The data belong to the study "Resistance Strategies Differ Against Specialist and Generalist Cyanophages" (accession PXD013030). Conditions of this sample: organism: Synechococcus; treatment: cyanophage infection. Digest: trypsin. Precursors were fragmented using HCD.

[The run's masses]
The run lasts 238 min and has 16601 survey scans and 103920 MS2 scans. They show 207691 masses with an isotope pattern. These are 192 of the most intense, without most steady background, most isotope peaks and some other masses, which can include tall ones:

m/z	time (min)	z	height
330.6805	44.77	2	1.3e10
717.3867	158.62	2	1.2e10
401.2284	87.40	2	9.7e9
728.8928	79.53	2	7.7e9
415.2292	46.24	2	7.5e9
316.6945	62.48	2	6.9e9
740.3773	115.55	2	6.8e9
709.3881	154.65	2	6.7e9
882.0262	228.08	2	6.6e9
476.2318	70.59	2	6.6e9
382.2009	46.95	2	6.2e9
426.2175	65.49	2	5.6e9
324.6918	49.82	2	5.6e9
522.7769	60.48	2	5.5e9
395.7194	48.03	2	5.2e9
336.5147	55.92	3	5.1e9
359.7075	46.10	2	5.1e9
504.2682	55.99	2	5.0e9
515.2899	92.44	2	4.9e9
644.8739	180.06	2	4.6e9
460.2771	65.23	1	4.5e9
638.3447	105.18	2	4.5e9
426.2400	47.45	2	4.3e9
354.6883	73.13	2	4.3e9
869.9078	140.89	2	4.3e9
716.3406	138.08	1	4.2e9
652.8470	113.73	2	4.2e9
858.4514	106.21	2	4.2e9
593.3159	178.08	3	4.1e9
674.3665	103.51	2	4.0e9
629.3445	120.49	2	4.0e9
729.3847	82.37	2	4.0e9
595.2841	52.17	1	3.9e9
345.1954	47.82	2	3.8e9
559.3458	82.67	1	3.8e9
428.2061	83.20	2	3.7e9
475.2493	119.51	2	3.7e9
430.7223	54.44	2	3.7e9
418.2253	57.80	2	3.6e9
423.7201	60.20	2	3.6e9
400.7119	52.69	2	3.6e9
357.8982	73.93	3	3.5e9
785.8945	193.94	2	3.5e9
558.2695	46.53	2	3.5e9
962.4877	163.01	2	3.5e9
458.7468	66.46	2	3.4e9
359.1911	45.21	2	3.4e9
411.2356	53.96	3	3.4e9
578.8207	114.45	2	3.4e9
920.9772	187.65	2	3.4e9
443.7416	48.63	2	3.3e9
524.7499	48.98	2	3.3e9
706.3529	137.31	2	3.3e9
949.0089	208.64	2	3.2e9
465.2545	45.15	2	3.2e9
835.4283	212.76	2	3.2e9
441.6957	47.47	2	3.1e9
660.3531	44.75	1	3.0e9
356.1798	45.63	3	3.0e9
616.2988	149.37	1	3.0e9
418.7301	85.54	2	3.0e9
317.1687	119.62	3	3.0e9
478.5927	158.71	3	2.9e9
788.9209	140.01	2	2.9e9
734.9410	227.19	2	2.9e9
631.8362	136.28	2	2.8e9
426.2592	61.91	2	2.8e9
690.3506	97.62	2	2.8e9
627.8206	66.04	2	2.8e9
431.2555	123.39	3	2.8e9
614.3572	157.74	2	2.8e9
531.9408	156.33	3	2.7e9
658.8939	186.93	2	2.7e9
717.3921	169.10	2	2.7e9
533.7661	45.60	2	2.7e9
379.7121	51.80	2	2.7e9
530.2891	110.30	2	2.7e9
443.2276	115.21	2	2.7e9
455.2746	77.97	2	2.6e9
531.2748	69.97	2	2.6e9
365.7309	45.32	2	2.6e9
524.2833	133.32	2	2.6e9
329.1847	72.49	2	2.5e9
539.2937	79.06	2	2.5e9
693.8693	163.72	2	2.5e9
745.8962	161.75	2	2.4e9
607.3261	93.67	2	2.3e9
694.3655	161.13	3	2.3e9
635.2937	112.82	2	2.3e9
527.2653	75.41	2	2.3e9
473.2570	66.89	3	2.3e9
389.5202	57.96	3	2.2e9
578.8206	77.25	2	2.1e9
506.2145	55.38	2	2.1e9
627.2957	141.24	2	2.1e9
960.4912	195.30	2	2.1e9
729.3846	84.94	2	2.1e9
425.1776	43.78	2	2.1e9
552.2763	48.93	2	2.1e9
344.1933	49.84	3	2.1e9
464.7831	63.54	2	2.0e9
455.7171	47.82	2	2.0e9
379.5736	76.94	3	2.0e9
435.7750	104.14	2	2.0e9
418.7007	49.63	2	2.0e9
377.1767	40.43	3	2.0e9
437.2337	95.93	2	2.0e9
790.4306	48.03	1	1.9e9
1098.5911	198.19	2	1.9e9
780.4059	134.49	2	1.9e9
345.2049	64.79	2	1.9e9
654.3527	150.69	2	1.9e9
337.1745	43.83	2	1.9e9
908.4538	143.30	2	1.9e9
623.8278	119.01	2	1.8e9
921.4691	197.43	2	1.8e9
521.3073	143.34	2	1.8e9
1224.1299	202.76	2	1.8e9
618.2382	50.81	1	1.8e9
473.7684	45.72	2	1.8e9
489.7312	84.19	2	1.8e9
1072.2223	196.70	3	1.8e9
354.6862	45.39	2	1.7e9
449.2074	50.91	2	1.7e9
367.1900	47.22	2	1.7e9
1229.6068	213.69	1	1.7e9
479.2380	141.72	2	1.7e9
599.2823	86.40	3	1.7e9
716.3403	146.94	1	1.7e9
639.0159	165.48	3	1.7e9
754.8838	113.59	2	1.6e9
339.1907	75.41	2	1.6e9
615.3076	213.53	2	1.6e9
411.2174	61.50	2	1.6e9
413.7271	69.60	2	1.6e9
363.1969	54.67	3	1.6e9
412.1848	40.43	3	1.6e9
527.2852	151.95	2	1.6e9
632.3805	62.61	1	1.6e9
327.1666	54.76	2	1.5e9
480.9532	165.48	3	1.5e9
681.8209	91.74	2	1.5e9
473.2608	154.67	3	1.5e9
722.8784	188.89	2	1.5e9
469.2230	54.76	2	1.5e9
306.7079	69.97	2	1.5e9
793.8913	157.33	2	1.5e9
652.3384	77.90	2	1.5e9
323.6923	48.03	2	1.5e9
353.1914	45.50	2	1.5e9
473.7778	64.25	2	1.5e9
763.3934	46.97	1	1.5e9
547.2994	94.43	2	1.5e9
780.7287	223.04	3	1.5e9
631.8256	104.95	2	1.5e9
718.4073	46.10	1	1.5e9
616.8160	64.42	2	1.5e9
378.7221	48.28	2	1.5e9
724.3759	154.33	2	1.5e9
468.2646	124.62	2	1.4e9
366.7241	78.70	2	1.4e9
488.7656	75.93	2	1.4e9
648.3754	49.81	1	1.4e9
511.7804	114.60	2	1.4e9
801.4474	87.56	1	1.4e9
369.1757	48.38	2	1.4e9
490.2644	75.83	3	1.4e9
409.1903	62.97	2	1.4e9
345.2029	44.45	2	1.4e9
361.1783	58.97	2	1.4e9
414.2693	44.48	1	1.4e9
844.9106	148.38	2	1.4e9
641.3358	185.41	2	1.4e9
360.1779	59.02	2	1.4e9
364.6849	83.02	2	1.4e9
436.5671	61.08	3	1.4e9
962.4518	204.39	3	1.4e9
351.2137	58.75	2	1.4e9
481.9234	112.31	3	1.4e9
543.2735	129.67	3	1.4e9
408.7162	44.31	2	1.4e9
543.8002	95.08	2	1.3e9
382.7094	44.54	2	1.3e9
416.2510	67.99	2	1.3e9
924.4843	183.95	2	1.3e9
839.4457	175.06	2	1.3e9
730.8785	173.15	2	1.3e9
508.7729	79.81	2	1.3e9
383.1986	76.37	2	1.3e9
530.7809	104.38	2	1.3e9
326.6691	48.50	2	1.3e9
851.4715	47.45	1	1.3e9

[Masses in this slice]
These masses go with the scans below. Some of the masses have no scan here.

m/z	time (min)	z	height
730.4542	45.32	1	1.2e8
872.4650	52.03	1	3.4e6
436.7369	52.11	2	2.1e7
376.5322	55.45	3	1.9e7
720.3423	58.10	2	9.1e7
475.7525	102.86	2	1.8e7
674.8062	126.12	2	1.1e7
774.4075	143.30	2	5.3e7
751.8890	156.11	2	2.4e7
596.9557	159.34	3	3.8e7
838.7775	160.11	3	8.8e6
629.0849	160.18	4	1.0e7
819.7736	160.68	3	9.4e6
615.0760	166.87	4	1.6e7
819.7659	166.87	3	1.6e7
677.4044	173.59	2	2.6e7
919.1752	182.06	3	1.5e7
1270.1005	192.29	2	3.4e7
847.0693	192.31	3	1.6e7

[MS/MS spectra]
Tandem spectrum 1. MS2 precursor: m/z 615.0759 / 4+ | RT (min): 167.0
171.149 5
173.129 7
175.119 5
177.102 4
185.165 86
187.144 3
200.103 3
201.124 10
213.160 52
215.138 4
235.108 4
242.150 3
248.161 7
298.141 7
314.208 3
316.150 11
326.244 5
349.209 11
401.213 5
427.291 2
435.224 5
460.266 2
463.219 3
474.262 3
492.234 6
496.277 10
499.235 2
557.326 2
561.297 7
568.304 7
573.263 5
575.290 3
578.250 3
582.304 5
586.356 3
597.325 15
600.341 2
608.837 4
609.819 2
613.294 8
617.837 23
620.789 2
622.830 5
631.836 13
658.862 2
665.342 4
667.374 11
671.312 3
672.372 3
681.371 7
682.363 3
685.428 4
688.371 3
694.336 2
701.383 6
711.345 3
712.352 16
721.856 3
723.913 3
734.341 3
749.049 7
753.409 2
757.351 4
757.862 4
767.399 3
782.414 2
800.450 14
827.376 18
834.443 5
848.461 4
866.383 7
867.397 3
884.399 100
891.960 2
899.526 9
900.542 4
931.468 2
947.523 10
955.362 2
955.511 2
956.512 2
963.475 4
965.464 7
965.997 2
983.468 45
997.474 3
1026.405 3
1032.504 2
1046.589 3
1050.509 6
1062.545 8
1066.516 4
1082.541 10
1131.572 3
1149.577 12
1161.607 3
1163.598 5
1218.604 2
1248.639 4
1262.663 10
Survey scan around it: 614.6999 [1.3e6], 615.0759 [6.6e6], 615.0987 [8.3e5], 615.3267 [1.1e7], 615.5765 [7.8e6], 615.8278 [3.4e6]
Ions assigned:
mz,ion
173.129,int(LS-CO)
185.165,a2
187.144,int(TL-CO)
201.124,int(LS)
213.160,b2
215.138,int(TL)
248.161,y2
298.141,int(LSD-H2O)
314.208,int(TLV)
316.150,int(LSD)
326.244,b3
349.209,y3
463.219,int(LSDF)
492.234,y9++
496.277,y4
597.325,y5
622.830,b11-H2O++
631.836,b11++
688.371,b12++
694.336,y6-H2O
711.345,y19+++
712.352,y6
749.049,y20+++
827.376,y7
834.443,y15++
866.383,y8-H2O
884.399,y8
891.960,y16++
965.464,y9-H2O
983.468,y9
1046.589,b9
1066.516,y19++
1082.541,y10
1161.607,b10
1163.598,y21-H2O++
1262.663,b11
Putative peptide: LVLSDFN[+0.9840]KKDTLVVGDDTFTTK, 0.95

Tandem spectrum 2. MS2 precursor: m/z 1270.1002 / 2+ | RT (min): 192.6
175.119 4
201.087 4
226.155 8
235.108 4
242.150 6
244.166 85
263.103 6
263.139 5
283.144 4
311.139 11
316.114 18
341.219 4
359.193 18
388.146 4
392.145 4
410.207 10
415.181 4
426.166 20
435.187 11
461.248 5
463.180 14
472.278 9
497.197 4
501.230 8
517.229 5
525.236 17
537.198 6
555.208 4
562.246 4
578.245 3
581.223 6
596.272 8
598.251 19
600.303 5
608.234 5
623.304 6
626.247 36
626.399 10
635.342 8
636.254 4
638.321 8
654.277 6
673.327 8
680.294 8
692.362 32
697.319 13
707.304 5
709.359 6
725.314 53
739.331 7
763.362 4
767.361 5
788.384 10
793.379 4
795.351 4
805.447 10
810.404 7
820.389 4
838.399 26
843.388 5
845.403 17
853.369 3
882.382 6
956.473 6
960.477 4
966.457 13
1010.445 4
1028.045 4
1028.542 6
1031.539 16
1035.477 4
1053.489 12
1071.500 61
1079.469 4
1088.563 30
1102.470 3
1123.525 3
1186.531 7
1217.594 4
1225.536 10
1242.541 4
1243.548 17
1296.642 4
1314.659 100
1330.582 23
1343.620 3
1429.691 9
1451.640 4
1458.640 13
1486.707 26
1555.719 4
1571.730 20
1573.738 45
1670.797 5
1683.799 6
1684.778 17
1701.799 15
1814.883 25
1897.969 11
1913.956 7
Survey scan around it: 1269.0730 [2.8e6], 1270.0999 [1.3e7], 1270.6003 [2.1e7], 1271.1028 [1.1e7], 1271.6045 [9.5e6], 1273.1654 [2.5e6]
Ions assigned:
mz,ion
201.087,b2
226.155,y2-H2O
235.108,int(DF-CO)
242.150,int(LQ)
244.166,y2
263.103,int(DF)
263.139,int(YV)
283.144,int(FY-CO)
311.139,int(FY)
316.114,b3
341.219,int(VLQ)
359.193,y3
388.146,int(QSGD)
392.145,int(EDF)
410.207,int(FYV)
426.166,int(DFY)
435.187,a4
463.180,b4
472.278,y4
525.236,int(DFYV)
555.208,int(EDFY)
598.251,a5
600.303,y11-H2O++
608.234,b5-H2O
623.304,int(PEGPEL)
626.247,b5
635.342,y5
692.362,y6
697.319,a6
707.304,b6-H2O
725.314,b6
805.447,y7
810.404,a7
820.389,b7-H2O
838.399,b7
966.457,b8
1031.539,y9
1035.477,b9-H2O
1053.489,b9
1088.563,y10
1225.536,b11
1296.642,y12-H2O
1314.659,y12
1429.691,y13
1451.640,b13
1486.707,y14
1555.719,y15-H2O
1573.738,y15
1683.799,y16-H2O
1684.778,y16-NH3
1701.799,y16
1814.883,y17
1913.956,y18
Putative peptide: AEDFYVLQSGDPEGPELGYIDPK, 0.99

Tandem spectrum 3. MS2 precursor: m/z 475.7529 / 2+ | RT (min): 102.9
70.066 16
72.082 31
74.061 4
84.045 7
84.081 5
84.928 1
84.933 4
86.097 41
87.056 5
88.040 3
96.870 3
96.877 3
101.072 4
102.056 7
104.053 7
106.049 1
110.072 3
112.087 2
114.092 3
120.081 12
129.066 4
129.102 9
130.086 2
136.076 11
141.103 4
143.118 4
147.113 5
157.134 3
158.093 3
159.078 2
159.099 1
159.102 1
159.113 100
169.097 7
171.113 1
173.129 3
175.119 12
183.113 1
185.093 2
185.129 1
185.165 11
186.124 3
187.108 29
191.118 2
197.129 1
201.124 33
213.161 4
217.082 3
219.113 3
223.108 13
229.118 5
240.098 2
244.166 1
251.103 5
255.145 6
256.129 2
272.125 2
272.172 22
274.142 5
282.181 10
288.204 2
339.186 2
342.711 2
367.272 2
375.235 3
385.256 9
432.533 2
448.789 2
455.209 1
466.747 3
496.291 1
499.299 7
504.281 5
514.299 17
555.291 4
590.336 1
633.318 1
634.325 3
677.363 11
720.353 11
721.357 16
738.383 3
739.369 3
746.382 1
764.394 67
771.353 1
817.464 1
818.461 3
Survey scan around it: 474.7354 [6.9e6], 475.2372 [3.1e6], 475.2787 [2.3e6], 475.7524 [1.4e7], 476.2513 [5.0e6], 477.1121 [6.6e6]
Ions assigned:
mz,ion
70.066,imm P
72.082,imm V
84.045,imm E-H2O
86.097,imm L/I
102.056,imm E
112.087,imm R-NH3
136.076,imm Y
158.093,y1-NH3
159.113,a2
169.097,b2-H2O
175.119,y1
187.108,b2
223.108,int(SY-CO)
251.103,int(SY)
255.145,y2-NH3
256.129,b3-H2O
272.172,y2
274.142,b3
339.186,y5++
385.256,y3
466.747,parent-H2O++
496.291,y4-H2O
514.299,y4
677.363,y5
746.382,y6-H2O
764.394,y6
Putative peptide: SVSYELPR, 0.99

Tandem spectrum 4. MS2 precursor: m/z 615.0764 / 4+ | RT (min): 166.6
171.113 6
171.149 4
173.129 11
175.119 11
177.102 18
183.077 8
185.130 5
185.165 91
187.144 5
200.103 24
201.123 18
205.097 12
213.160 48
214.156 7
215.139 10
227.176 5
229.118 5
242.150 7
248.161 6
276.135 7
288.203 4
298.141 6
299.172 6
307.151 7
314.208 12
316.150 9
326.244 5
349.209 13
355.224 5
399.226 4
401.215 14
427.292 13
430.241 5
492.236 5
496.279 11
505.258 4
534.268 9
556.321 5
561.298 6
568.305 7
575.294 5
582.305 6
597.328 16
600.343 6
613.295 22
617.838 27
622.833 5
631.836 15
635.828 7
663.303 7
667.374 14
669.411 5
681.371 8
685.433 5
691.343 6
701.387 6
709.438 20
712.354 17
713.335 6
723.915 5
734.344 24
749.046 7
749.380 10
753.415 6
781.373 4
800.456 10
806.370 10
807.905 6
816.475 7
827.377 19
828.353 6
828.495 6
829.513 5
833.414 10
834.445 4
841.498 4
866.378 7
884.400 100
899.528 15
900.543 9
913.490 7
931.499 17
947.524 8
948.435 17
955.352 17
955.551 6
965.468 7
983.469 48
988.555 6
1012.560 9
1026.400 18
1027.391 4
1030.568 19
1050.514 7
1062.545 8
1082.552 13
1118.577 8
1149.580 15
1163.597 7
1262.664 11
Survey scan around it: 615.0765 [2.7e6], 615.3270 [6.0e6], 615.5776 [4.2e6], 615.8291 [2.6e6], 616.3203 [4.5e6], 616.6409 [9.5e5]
The same precursor as scan 1 and at about the same time. The peaks in common include that scan's y5, y6, y7, y8, y9, y9++, y15++ and y20+++.
Ions assigned:
mz,ion
185.165,a2
213.160,b2
248.161,y2
298.141,int(LSD-H2O)
314.208,int(TLV)
316.150,int(LSD)
326.244,b3
349.209,y3
492.236,y9++
496.279,y4
597.328,y5
622.833,b11-H2O++
631.836,b11++
712.354,y6
749.046,y20+++
749.380,y20+++ isotope
827.377,y7
834.445,y15++
884.400,y8
965.468,y9-H2O
983.469,y9
1163.597,y21-H2O++
1262.664,b11
Putative peptide: LVLSDFN[+0.9840]KKDTLVVGDDTFTTK, 0.90

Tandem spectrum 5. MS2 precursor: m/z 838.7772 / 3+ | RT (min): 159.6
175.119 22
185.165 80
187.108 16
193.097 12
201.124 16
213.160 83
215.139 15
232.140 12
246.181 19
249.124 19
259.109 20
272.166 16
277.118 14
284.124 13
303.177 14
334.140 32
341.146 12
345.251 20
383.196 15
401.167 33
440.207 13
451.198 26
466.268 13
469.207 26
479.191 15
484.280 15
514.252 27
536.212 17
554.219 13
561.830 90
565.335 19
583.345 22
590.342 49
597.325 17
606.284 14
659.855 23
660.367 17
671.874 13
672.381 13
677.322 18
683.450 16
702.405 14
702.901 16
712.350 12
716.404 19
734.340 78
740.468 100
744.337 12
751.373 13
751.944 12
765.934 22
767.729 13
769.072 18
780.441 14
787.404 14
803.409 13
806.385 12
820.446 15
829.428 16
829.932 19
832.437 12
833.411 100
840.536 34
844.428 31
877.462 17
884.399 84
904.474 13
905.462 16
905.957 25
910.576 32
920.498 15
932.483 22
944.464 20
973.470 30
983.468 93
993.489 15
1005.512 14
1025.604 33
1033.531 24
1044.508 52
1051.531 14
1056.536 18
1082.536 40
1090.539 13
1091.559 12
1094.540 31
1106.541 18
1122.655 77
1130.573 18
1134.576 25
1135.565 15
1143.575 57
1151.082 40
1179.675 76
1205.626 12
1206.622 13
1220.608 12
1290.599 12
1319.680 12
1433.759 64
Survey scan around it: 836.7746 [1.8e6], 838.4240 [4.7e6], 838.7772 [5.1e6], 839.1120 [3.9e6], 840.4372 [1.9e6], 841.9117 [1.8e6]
Ions assigned:
mz,ion
185.165,a2
213.160,b2
597.325,y5
712.350,y6
884.399,y8
983.468,y9
1082.536,y10
1319.680,b11
Putative peptide: LVLSDFNK[+58.0055]KDTLVVGDDTFTTK, 0.20; else LVLSDFNKK[+58.0055]DTLVVGDDTFTTK, 0.20

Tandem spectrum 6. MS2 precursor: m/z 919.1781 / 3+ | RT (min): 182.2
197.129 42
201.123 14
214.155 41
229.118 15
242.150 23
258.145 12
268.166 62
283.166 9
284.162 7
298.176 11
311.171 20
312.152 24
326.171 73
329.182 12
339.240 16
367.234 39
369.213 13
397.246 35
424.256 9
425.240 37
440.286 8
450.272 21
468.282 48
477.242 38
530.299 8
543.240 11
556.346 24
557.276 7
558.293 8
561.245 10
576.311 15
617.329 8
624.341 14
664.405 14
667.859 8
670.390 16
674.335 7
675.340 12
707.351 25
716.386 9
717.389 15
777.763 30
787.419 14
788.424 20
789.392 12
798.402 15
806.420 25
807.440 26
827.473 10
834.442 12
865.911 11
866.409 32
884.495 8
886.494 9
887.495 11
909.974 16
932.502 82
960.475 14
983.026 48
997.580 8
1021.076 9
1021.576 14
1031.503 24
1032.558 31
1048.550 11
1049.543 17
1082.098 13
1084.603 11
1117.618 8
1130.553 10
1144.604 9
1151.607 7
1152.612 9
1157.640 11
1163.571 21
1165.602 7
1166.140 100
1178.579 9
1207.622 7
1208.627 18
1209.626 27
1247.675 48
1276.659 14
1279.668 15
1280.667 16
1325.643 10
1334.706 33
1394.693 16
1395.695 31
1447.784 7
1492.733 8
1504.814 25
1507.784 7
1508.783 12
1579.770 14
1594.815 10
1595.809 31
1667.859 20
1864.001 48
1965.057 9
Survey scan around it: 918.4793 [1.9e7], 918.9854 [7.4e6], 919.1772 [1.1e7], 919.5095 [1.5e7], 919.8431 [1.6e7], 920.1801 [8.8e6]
Ions assigned:
mz,ion
201.123,a2
229.118,b2
258.145,int(GLS)
268.166,int(VPA)
298.176,a3
311.171,int(PNV)
326.171,b3
367.234,int(VPAV)
397.246,a4
425.240,b4
468.282,int(PAVVT)
530.299,int(PVYGL)
556.346,y5
617.329,int(PVYGLS)
624.341,y11++
667.859,y12++
670.390,y6
834.442,y15++
932.502,y17++
983.026,y18++
1021.576,y9
1032.558,y19++
1082.098,y20++
1117.618,y21++
1166.140,y22++
1247.675,y11
1334.706,y12
1447.784,y13
1504.814,y14
1864.001,y17
1965.057,y18
Putative peptide: LDPVPAVVTPVYGLSPETIHNPNVVK, 0.99

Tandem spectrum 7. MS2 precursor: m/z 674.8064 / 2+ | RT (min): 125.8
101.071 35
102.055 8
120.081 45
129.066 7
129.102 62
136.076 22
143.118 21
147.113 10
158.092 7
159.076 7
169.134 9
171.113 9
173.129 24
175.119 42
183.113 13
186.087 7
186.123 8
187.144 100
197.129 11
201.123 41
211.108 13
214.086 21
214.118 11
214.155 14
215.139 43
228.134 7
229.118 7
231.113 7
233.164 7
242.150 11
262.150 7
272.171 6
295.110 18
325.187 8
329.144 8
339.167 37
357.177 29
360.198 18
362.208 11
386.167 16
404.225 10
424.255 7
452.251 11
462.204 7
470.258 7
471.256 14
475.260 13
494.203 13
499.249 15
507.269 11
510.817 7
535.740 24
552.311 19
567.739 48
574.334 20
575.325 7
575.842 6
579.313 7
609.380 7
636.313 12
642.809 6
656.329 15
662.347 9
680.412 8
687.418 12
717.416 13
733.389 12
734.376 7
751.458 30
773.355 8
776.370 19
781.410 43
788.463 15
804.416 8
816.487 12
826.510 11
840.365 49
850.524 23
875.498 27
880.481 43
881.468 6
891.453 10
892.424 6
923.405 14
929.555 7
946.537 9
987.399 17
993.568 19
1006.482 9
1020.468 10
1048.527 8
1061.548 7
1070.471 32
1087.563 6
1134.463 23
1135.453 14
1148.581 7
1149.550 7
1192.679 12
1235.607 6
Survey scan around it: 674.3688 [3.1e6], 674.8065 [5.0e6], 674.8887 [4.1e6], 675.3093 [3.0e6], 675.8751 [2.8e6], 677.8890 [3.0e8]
Ions assigned:
mz,ion
101.071,imm Q
102.055,imm E
120.081,imm F
158.092,y1-NH3
175.119,y1
187.144,a2
197.129,b2-H2O
215.139,b2
360.198,y3
362.208,b3
462.204,y8-CH4SO++
494.203,y8++
507.269,y4
535.740,y9-CH4SO++
567.739,y9++
636.313,y5
642.809,parent-CH4SO++
776.370,y7-CH4SO
840.365,y7
923.405,y8-CH4SO
987.399,y8
1070.471,y9-CH4SO
1134.463,y9
Putative peptide: TIFM[+15.9949]GM[+15.9949]EFGQR, 0.99
Likely interfering peptide: EVQIVTTAM[+15.9949]TLK [z=2] - y1 147.113, b2 229.118, b3 357.177, b4 470.258, y5 579.313, y7 781.410, y8 880.481, y9 993.568

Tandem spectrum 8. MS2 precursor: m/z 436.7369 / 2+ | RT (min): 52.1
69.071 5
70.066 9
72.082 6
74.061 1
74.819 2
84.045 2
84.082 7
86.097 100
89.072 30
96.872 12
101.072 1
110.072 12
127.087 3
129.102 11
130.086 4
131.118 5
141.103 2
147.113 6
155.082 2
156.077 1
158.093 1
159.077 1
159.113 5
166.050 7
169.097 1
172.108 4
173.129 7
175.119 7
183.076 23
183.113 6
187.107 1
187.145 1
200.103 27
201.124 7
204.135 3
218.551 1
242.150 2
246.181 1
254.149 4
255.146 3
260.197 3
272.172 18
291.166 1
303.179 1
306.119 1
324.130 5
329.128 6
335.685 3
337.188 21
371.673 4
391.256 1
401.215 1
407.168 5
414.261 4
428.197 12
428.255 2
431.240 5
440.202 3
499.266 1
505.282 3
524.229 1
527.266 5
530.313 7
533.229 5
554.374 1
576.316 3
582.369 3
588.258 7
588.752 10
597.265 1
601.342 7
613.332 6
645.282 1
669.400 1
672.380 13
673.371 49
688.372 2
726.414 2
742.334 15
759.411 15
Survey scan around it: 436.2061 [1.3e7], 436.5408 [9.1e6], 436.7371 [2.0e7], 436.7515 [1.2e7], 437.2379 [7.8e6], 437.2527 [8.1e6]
Ions assigned:
mz,ion
70.066,imm P
72.082,imm V
84.045,imm Q-NH3
84.082,imm K-NH3
101.072,imm Q
129.102,y1-H2O
130.086,y1-NH3
147.113,y1
172.108,a2
183.076,b2-NH3
200.103,b2
246.181,y2
329.128,int(PAC[+57.0215])
337.188,y6++
401.215,y7++
428.197,int(PAC[+57.0215]V)
505.282,y4
527.266,int(PAC[+57.0215]VV)
576.316,y5
673.371,y6
Putative peptide: AQPAC[+57.0215]VVK, 0.99

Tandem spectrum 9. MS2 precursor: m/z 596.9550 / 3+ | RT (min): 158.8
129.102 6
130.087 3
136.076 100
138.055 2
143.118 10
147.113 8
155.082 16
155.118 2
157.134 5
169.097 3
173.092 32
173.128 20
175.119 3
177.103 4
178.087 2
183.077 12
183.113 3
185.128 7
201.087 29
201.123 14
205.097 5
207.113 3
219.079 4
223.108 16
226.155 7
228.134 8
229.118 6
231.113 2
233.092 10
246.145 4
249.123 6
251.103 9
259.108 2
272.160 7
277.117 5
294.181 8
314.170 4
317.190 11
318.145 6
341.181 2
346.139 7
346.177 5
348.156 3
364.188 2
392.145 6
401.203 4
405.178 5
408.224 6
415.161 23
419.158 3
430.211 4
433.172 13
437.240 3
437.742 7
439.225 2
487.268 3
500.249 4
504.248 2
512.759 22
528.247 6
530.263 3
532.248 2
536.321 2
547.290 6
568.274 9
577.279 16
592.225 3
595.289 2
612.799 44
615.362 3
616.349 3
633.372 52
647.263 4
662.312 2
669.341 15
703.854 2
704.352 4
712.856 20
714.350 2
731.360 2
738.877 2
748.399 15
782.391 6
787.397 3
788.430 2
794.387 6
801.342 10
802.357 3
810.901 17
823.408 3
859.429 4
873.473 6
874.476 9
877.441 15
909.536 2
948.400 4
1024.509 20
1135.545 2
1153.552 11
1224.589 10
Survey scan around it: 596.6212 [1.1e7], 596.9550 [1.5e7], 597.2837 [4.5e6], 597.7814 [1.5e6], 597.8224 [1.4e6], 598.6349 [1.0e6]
Ions assigned:
mz,ion
129.102,y1-H2O
130.087,y1-NH3
136.076,imm Y
147.113,y1
201.123,a2
229.118,b2
504.248,y8-NH3++
512.759,y8++
568.274,y9-H2O++
577.279,y9++
612.799,y10++
1024.509,y8
1135.545,y9-H2O
1153.552,y9
1224.589,y10
Putative peptide: DLDGYAEDC[+57.0215]VRIFSK with an M+1 precursor, 0.40

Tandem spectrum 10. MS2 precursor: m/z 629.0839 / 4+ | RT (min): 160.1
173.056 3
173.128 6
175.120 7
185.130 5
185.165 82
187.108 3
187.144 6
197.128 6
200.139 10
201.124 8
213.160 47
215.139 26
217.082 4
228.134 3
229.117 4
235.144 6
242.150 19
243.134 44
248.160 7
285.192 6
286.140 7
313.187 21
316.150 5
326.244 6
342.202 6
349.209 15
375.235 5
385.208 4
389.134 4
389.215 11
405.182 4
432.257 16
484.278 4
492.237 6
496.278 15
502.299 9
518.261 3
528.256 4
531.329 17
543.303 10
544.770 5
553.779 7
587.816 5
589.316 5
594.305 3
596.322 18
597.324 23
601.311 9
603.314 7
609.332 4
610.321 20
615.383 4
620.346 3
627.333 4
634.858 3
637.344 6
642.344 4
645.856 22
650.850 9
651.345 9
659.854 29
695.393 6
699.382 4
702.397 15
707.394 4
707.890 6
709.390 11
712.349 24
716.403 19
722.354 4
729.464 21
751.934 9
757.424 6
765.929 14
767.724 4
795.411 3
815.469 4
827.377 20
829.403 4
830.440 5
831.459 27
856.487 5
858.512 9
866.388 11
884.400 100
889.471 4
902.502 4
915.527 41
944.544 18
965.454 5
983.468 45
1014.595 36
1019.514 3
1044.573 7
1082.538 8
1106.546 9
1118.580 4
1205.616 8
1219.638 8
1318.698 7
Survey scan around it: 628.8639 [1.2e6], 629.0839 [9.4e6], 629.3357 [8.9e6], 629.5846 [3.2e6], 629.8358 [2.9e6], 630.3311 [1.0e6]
Ions assigned:
mz,ion
173.056,int(GD)
173.128,int(LS-CO)
185.165,a2
187.144,int(TL-CO)
197.128,int(TL-H2O)
201.124,int(LS)
213.160,b2
215.139,int(TL)
217.082,int(DT)
248.160,y2
316.150,int(LSD)
326.244,b3
349.209,y3
492.237,y9++
496.278,y4
543.303,b9-NH3++
597.324,y5
609.332,b10++
650.850,b11-H2O++
651.345,b11-NH3++
659.854,b11++
707.394,b12-H2O++
707.890,b12-NH3++
712.349,y6
716.403,b12++
757.424,b13-NH3++
765.929,b13++
767.724,y20+++
815.469,b14++
827.377,y7
866.388,y8-H2O
884.400,y8
965.454,y9-H2O
983.468,y9
1082.538,y10
1318.698,b11
Putative peptide: LVLSDFNK[+57.0215]KDTLVVGDDTFTTK, 0.25; else LVLSDFNKK[+57.0215]DTLVVGDDTFTTK, 0.25; else LVLSD[+57.0215]FNKKDTLVVGDDTFTTK, 0.10; else LVLSDFNKKD[+57.0215]TLVVGDDTFTTK, 0.05

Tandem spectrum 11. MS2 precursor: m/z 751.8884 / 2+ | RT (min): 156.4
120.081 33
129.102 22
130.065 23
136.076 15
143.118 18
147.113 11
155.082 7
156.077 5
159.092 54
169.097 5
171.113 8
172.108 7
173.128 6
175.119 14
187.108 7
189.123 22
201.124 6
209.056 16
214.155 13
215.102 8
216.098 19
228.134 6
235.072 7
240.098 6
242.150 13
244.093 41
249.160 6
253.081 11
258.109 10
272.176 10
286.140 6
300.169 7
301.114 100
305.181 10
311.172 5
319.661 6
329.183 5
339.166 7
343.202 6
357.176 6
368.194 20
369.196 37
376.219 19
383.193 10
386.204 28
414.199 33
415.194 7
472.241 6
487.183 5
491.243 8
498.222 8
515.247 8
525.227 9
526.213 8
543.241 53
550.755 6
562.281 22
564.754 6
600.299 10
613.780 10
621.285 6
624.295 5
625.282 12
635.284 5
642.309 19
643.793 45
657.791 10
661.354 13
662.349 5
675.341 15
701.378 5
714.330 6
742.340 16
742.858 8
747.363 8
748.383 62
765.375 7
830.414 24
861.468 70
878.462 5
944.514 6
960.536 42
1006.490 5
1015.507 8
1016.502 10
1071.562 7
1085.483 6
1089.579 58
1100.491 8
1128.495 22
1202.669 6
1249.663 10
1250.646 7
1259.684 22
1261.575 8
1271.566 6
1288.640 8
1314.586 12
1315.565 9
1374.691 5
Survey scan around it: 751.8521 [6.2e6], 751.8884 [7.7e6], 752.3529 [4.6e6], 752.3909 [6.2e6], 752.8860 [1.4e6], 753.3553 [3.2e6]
Ions assigned:
mz,ion
129.102,y1-H2O
143.118,int(GL-CO)
147.113,y1
169.097,int(SV-H2O)
171.113,int(GL)
187.108,int(SV)
201.124,y2-NH3
216.098,a2
244.093,b2
258.109,int(ADA)
286.140,int(DGL)
301.114,b3
305.181,y3
357.176,int(VADA)
376.219,y4
386.204,a4
414.199,b4
491.243,y5
515.247,a5
525.227,b5-H2O
543.241,b5
562.281,y6
624.295,b6-H2O
642.309,b6
661.354,y7
748.383,y8
861.468,y9
960.536,y10
1071.562,y11-H2O
1089.579,y11
1202.669,y12
1259.684,y13
Putative peptide: [+57.0215]-ADGLEVLSVADASAK, 0.40; else AD[+57.0215]GLEVLSVADASAK, 0.25

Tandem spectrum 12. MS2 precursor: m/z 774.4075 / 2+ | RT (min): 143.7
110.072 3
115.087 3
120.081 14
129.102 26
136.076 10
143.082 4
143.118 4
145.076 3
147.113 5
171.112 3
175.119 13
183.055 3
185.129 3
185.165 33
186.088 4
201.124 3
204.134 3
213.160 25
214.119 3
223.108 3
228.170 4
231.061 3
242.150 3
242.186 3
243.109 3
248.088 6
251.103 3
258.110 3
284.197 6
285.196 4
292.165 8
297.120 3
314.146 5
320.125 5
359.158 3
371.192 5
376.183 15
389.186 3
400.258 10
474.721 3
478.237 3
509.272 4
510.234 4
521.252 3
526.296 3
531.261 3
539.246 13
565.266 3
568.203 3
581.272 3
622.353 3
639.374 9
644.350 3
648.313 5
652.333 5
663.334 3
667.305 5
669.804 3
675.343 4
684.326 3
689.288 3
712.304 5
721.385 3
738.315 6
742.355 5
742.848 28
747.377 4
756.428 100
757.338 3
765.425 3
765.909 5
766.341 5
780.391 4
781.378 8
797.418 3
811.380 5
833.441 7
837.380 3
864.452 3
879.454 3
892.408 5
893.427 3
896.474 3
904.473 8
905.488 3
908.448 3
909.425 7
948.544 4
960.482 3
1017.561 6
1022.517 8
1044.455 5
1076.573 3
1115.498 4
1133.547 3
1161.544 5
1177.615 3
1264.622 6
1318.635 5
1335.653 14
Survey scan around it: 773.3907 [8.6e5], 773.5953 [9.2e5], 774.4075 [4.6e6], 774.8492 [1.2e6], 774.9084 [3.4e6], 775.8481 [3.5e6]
Ions assigned:
mz,ion
115.087,a2
129.102,y1-H2O
143.082,b2
147.113,y1
214.119,b3
521.252,y5
531.261,b6
644.350,b7
663.334,y7
765.909,parent-NH3++
833.441,y9
904.473,y10
1017.561,y11
Putative peptide: AAAAM[+15.9949]VLAGLAAN[+0.9840]GTTK, 0.65

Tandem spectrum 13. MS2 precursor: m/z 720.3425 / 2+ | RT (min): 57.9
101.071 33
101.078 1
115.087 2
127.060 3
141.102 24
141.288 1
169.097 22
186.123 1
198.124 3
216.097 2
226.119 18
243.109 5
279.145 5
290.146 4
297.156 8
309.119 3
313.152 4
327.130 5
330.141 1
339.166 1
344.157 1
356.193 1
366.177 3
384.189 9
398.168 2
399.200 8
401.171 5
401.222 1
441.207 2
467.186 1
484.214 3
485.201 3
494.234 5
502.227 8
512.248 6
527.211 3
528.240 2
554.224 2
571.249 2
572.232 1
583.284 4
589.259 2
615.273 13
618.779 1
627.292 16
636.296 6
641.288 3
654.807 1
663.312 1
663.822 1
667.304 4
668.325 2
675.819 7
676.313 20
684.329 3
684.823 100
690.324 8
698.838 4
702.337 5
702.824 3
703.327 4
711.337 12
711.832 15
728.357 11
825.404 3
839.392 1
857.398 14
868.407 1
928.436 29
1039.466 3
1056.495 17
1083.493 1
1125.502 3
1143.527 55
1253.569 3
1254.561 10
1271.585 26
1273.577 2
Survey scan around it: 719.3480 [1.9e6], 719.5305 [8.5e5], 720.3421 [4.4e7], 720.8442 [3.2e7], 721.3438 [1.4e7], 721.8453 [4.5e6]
Ions assigned: none made
Putative peptide: no peptide assigned

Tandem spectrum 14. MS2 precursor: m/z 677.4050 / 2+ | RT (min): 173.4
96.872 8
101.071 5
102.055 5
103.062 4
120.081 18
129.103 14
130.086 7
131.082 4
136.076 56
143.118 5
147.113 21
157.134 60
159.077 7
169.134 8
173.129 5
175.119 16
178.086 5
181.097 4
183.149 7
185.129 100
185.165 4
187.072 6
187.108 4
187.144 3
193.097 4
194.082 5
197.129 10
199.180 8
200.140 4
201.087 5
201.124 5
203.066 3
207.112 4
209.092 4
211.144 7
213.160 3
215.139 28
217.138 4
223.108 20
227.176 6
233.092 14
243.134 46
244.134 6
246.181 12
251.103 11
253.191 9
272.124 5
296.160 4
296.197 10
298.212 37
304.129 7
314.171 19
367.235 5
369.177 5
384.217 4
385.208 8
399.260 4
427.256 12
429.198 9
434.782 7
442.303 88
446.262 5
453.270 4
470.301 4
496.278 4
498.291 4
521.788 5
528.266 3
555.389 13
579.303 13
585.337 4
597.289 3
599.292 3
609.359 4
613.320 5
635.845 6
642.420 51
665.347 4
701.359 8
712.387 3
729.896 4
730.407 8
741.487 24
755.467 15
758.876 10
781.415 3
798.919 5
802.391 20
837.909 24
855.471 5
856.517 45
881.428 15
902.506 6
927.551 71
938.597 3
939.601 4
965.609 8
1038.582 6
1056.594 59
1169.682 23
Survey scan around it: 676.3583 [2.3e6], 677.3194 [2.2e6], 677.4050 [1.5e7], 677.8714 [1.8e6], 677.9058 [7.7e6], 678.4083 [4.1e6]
Ions assigned:
mz,ion
102.055,imm E
129.103,y1-H2O
130.086,y1-NH3
147.113,y1
157.134,a2
159.077,int(AD-CO)
169.134,int(PV-CO)
173.129,int(SL-CO)
183.149,int(LP-CO)
185.129,b2
187.072,int(AD)
187.108,int(VS)
197.129,int(PV)
199.180,int(LL-CO)
201.087,int(EA)
201.124,int(SL)
211.144,int(LP)
215.139,int(LE-CO)
227.176,int(LL)
243.134,int(LE)
246.181,y2
296.160,int(LEA-H2O)
296.197,int(PVV)
298.212,b3
314.171,int(LEA)
399.260,a4
427.256,b4
429.198,int(LEAD)
442.303,y4
498.291,b5
555.389,y5
585.337,y11++
613.320,b6
642.420,y6
712.387,b7
741.487,y7
781.415,b8-H2O
856.517,y8
927.551,y9
1038.582,y10-H2O
1056.594,y10
1169.682,y11
Putative peptide: ALLEADVSLPVVK, 0.99

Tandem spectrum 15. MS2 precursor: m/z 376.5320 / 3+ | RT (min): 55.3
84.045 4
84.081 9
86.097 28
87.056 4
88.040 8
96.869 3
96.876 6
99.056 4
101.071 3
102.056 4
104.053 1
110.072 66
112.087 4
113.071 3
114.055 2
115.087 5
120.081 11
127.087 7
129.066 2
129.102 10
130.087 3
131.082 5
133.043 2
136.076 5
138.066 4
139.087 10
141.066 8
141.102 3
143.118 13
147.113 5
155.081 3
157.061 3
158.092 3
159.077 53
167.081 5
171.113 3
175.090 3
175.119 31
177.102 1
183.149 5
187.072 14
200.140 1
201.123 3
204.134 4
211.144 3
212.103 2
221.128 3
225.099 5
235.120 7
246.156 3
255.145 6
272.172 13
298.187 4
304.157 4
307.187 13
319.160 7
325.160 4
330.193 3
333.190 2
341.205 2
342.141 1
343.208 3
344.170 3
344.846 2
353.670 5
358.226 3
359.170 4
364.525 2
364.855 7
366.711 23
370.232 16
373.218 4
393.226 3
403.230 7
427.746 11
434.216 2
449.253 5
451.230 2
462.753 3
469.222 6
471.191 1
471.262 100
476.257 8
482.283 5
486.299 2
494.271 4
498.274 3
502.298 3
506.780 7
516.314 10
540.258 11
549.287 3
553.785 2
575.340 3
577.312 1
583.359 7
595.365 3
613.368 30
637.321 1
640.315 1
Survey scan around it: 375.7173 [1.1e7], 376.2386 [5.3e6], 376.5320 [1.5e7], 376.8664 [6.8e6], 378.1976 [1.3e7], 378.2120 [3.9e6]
Ions assigned:
mz,ion
86.097,imm L/I
88.040,a1
112.087,imm R-NH3
158.092,y1-NH3
159.077,a2
175.119,y1
183.149,int(PL-CO)
187.072,b2
211.144,int(PL)
255.145,y2-NH3
272.172,y2
359.170,int(SDR)
370.232,y6++
373.218,y3
427.746,y7++
462.753,y8-NH3++
471.262,y8++
486.299,y4
506.780,y9++
583.359,y5
Putative peptide: DASDRPLTPR, 0.99

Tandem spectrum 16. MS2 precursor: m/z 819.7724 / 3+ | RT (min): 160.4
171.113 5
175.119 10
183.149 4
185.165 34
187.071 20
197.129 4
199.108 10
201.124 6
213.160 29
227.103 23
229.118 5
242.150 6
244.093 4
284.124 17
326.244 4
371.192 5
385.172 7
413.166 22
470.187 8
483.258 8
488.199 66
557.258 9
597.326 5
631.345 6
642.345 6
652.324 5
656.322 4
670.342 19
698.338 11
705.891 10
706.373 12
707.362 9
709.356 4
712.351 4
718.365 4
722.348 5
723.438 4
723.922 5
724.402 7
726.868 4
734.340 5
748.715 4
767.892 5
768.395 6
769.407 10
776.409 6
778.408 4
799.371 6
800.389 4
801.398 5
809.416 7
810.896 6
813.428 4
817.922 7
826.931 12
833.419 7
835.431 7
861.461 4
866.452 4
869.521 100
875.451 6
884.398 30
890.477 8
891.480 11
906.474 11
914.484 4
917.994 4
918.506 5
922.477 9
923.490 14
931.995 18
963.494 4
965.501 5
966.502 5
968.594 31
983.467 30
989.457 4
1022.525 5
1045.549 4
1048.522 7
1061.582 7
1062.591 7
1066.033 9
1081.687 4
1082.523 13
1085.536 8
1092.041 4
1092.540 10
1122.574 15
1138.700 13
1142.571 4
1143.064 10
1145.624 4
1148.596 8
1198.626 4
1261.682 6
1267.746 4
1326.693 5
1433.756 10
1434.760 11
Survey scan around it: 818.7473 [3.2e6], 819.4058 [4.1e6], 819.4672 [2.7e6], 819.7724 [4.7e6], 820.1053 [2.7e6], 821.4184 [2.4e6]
Ions assigned:
mz,ion
185.165,a2
213.160,b2
326.244,b3
371.192,int(VVGD)
597.326,y5
631.345,b11++
712.351,y6
748.715,y20+++
813.428,parent-H2O+++
884.398,y8
983.467,y9
1022.525,y18++
1045.549,b19-H2O++
1066.033,y19++
1122.574,y20++
1261.682,b11
Putative peptide: LVLSDFNKKDTLVVGDDTFTTK with an M+1 precursor, 0.90

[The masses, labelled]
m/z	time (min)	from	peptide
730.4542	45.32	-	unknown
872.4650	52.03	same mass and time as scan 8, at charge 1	AQPAC[+57.0215]VVK
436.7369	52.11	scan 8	AQPAC[+57.0215]VVK
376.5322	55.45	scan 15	DASDRPLTPR
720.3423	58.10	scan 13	unknown
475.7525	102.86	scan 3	SVSYELPR
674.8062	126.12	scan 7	TIFM[+15.9949]GM[+15.9949]EFGQR
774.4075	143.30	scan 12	AAAAM[+15.9949]VLAGLAAN[+0.9840]GTTK (uncertain)
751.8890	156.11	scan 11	[+57.0215]-ADGLEVLSVADASAK (only a guess)
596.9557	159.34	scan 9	DLDGYAEDC[+57.0215]VRIFSK with an M+1 precursor (only a guess)
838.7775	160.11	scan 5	LVLSDFNK[+58.0055]KDTLVVGDDTFTTK (only a guess)
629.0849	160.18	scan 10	LVLSDFNK[+57.0215]KDTLVVGDDTFTTK (only a guess)
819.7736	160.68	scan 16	LVLSDFNKKDTLVVGDDTFTTK with an M+1 precursor
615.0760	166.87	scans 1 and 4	LVLSDFN[+0.9840]KKDTLVVGDDTFTTK
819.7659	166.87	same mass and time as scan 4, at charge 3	LVLSDFN[+0.9840]KKDTLVVGDDTFTTK
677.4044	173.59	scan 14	ALLEADVSLPVVK
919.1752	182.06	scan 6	LDPVPAVVTPVYGLSPETIHNPNVVK
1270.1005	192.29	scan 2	AEDFYVLQSGDPEGPELGYIDPK
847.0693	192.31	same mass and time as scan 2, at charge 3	AEDFYVLQSGDPEGPELGYIDPK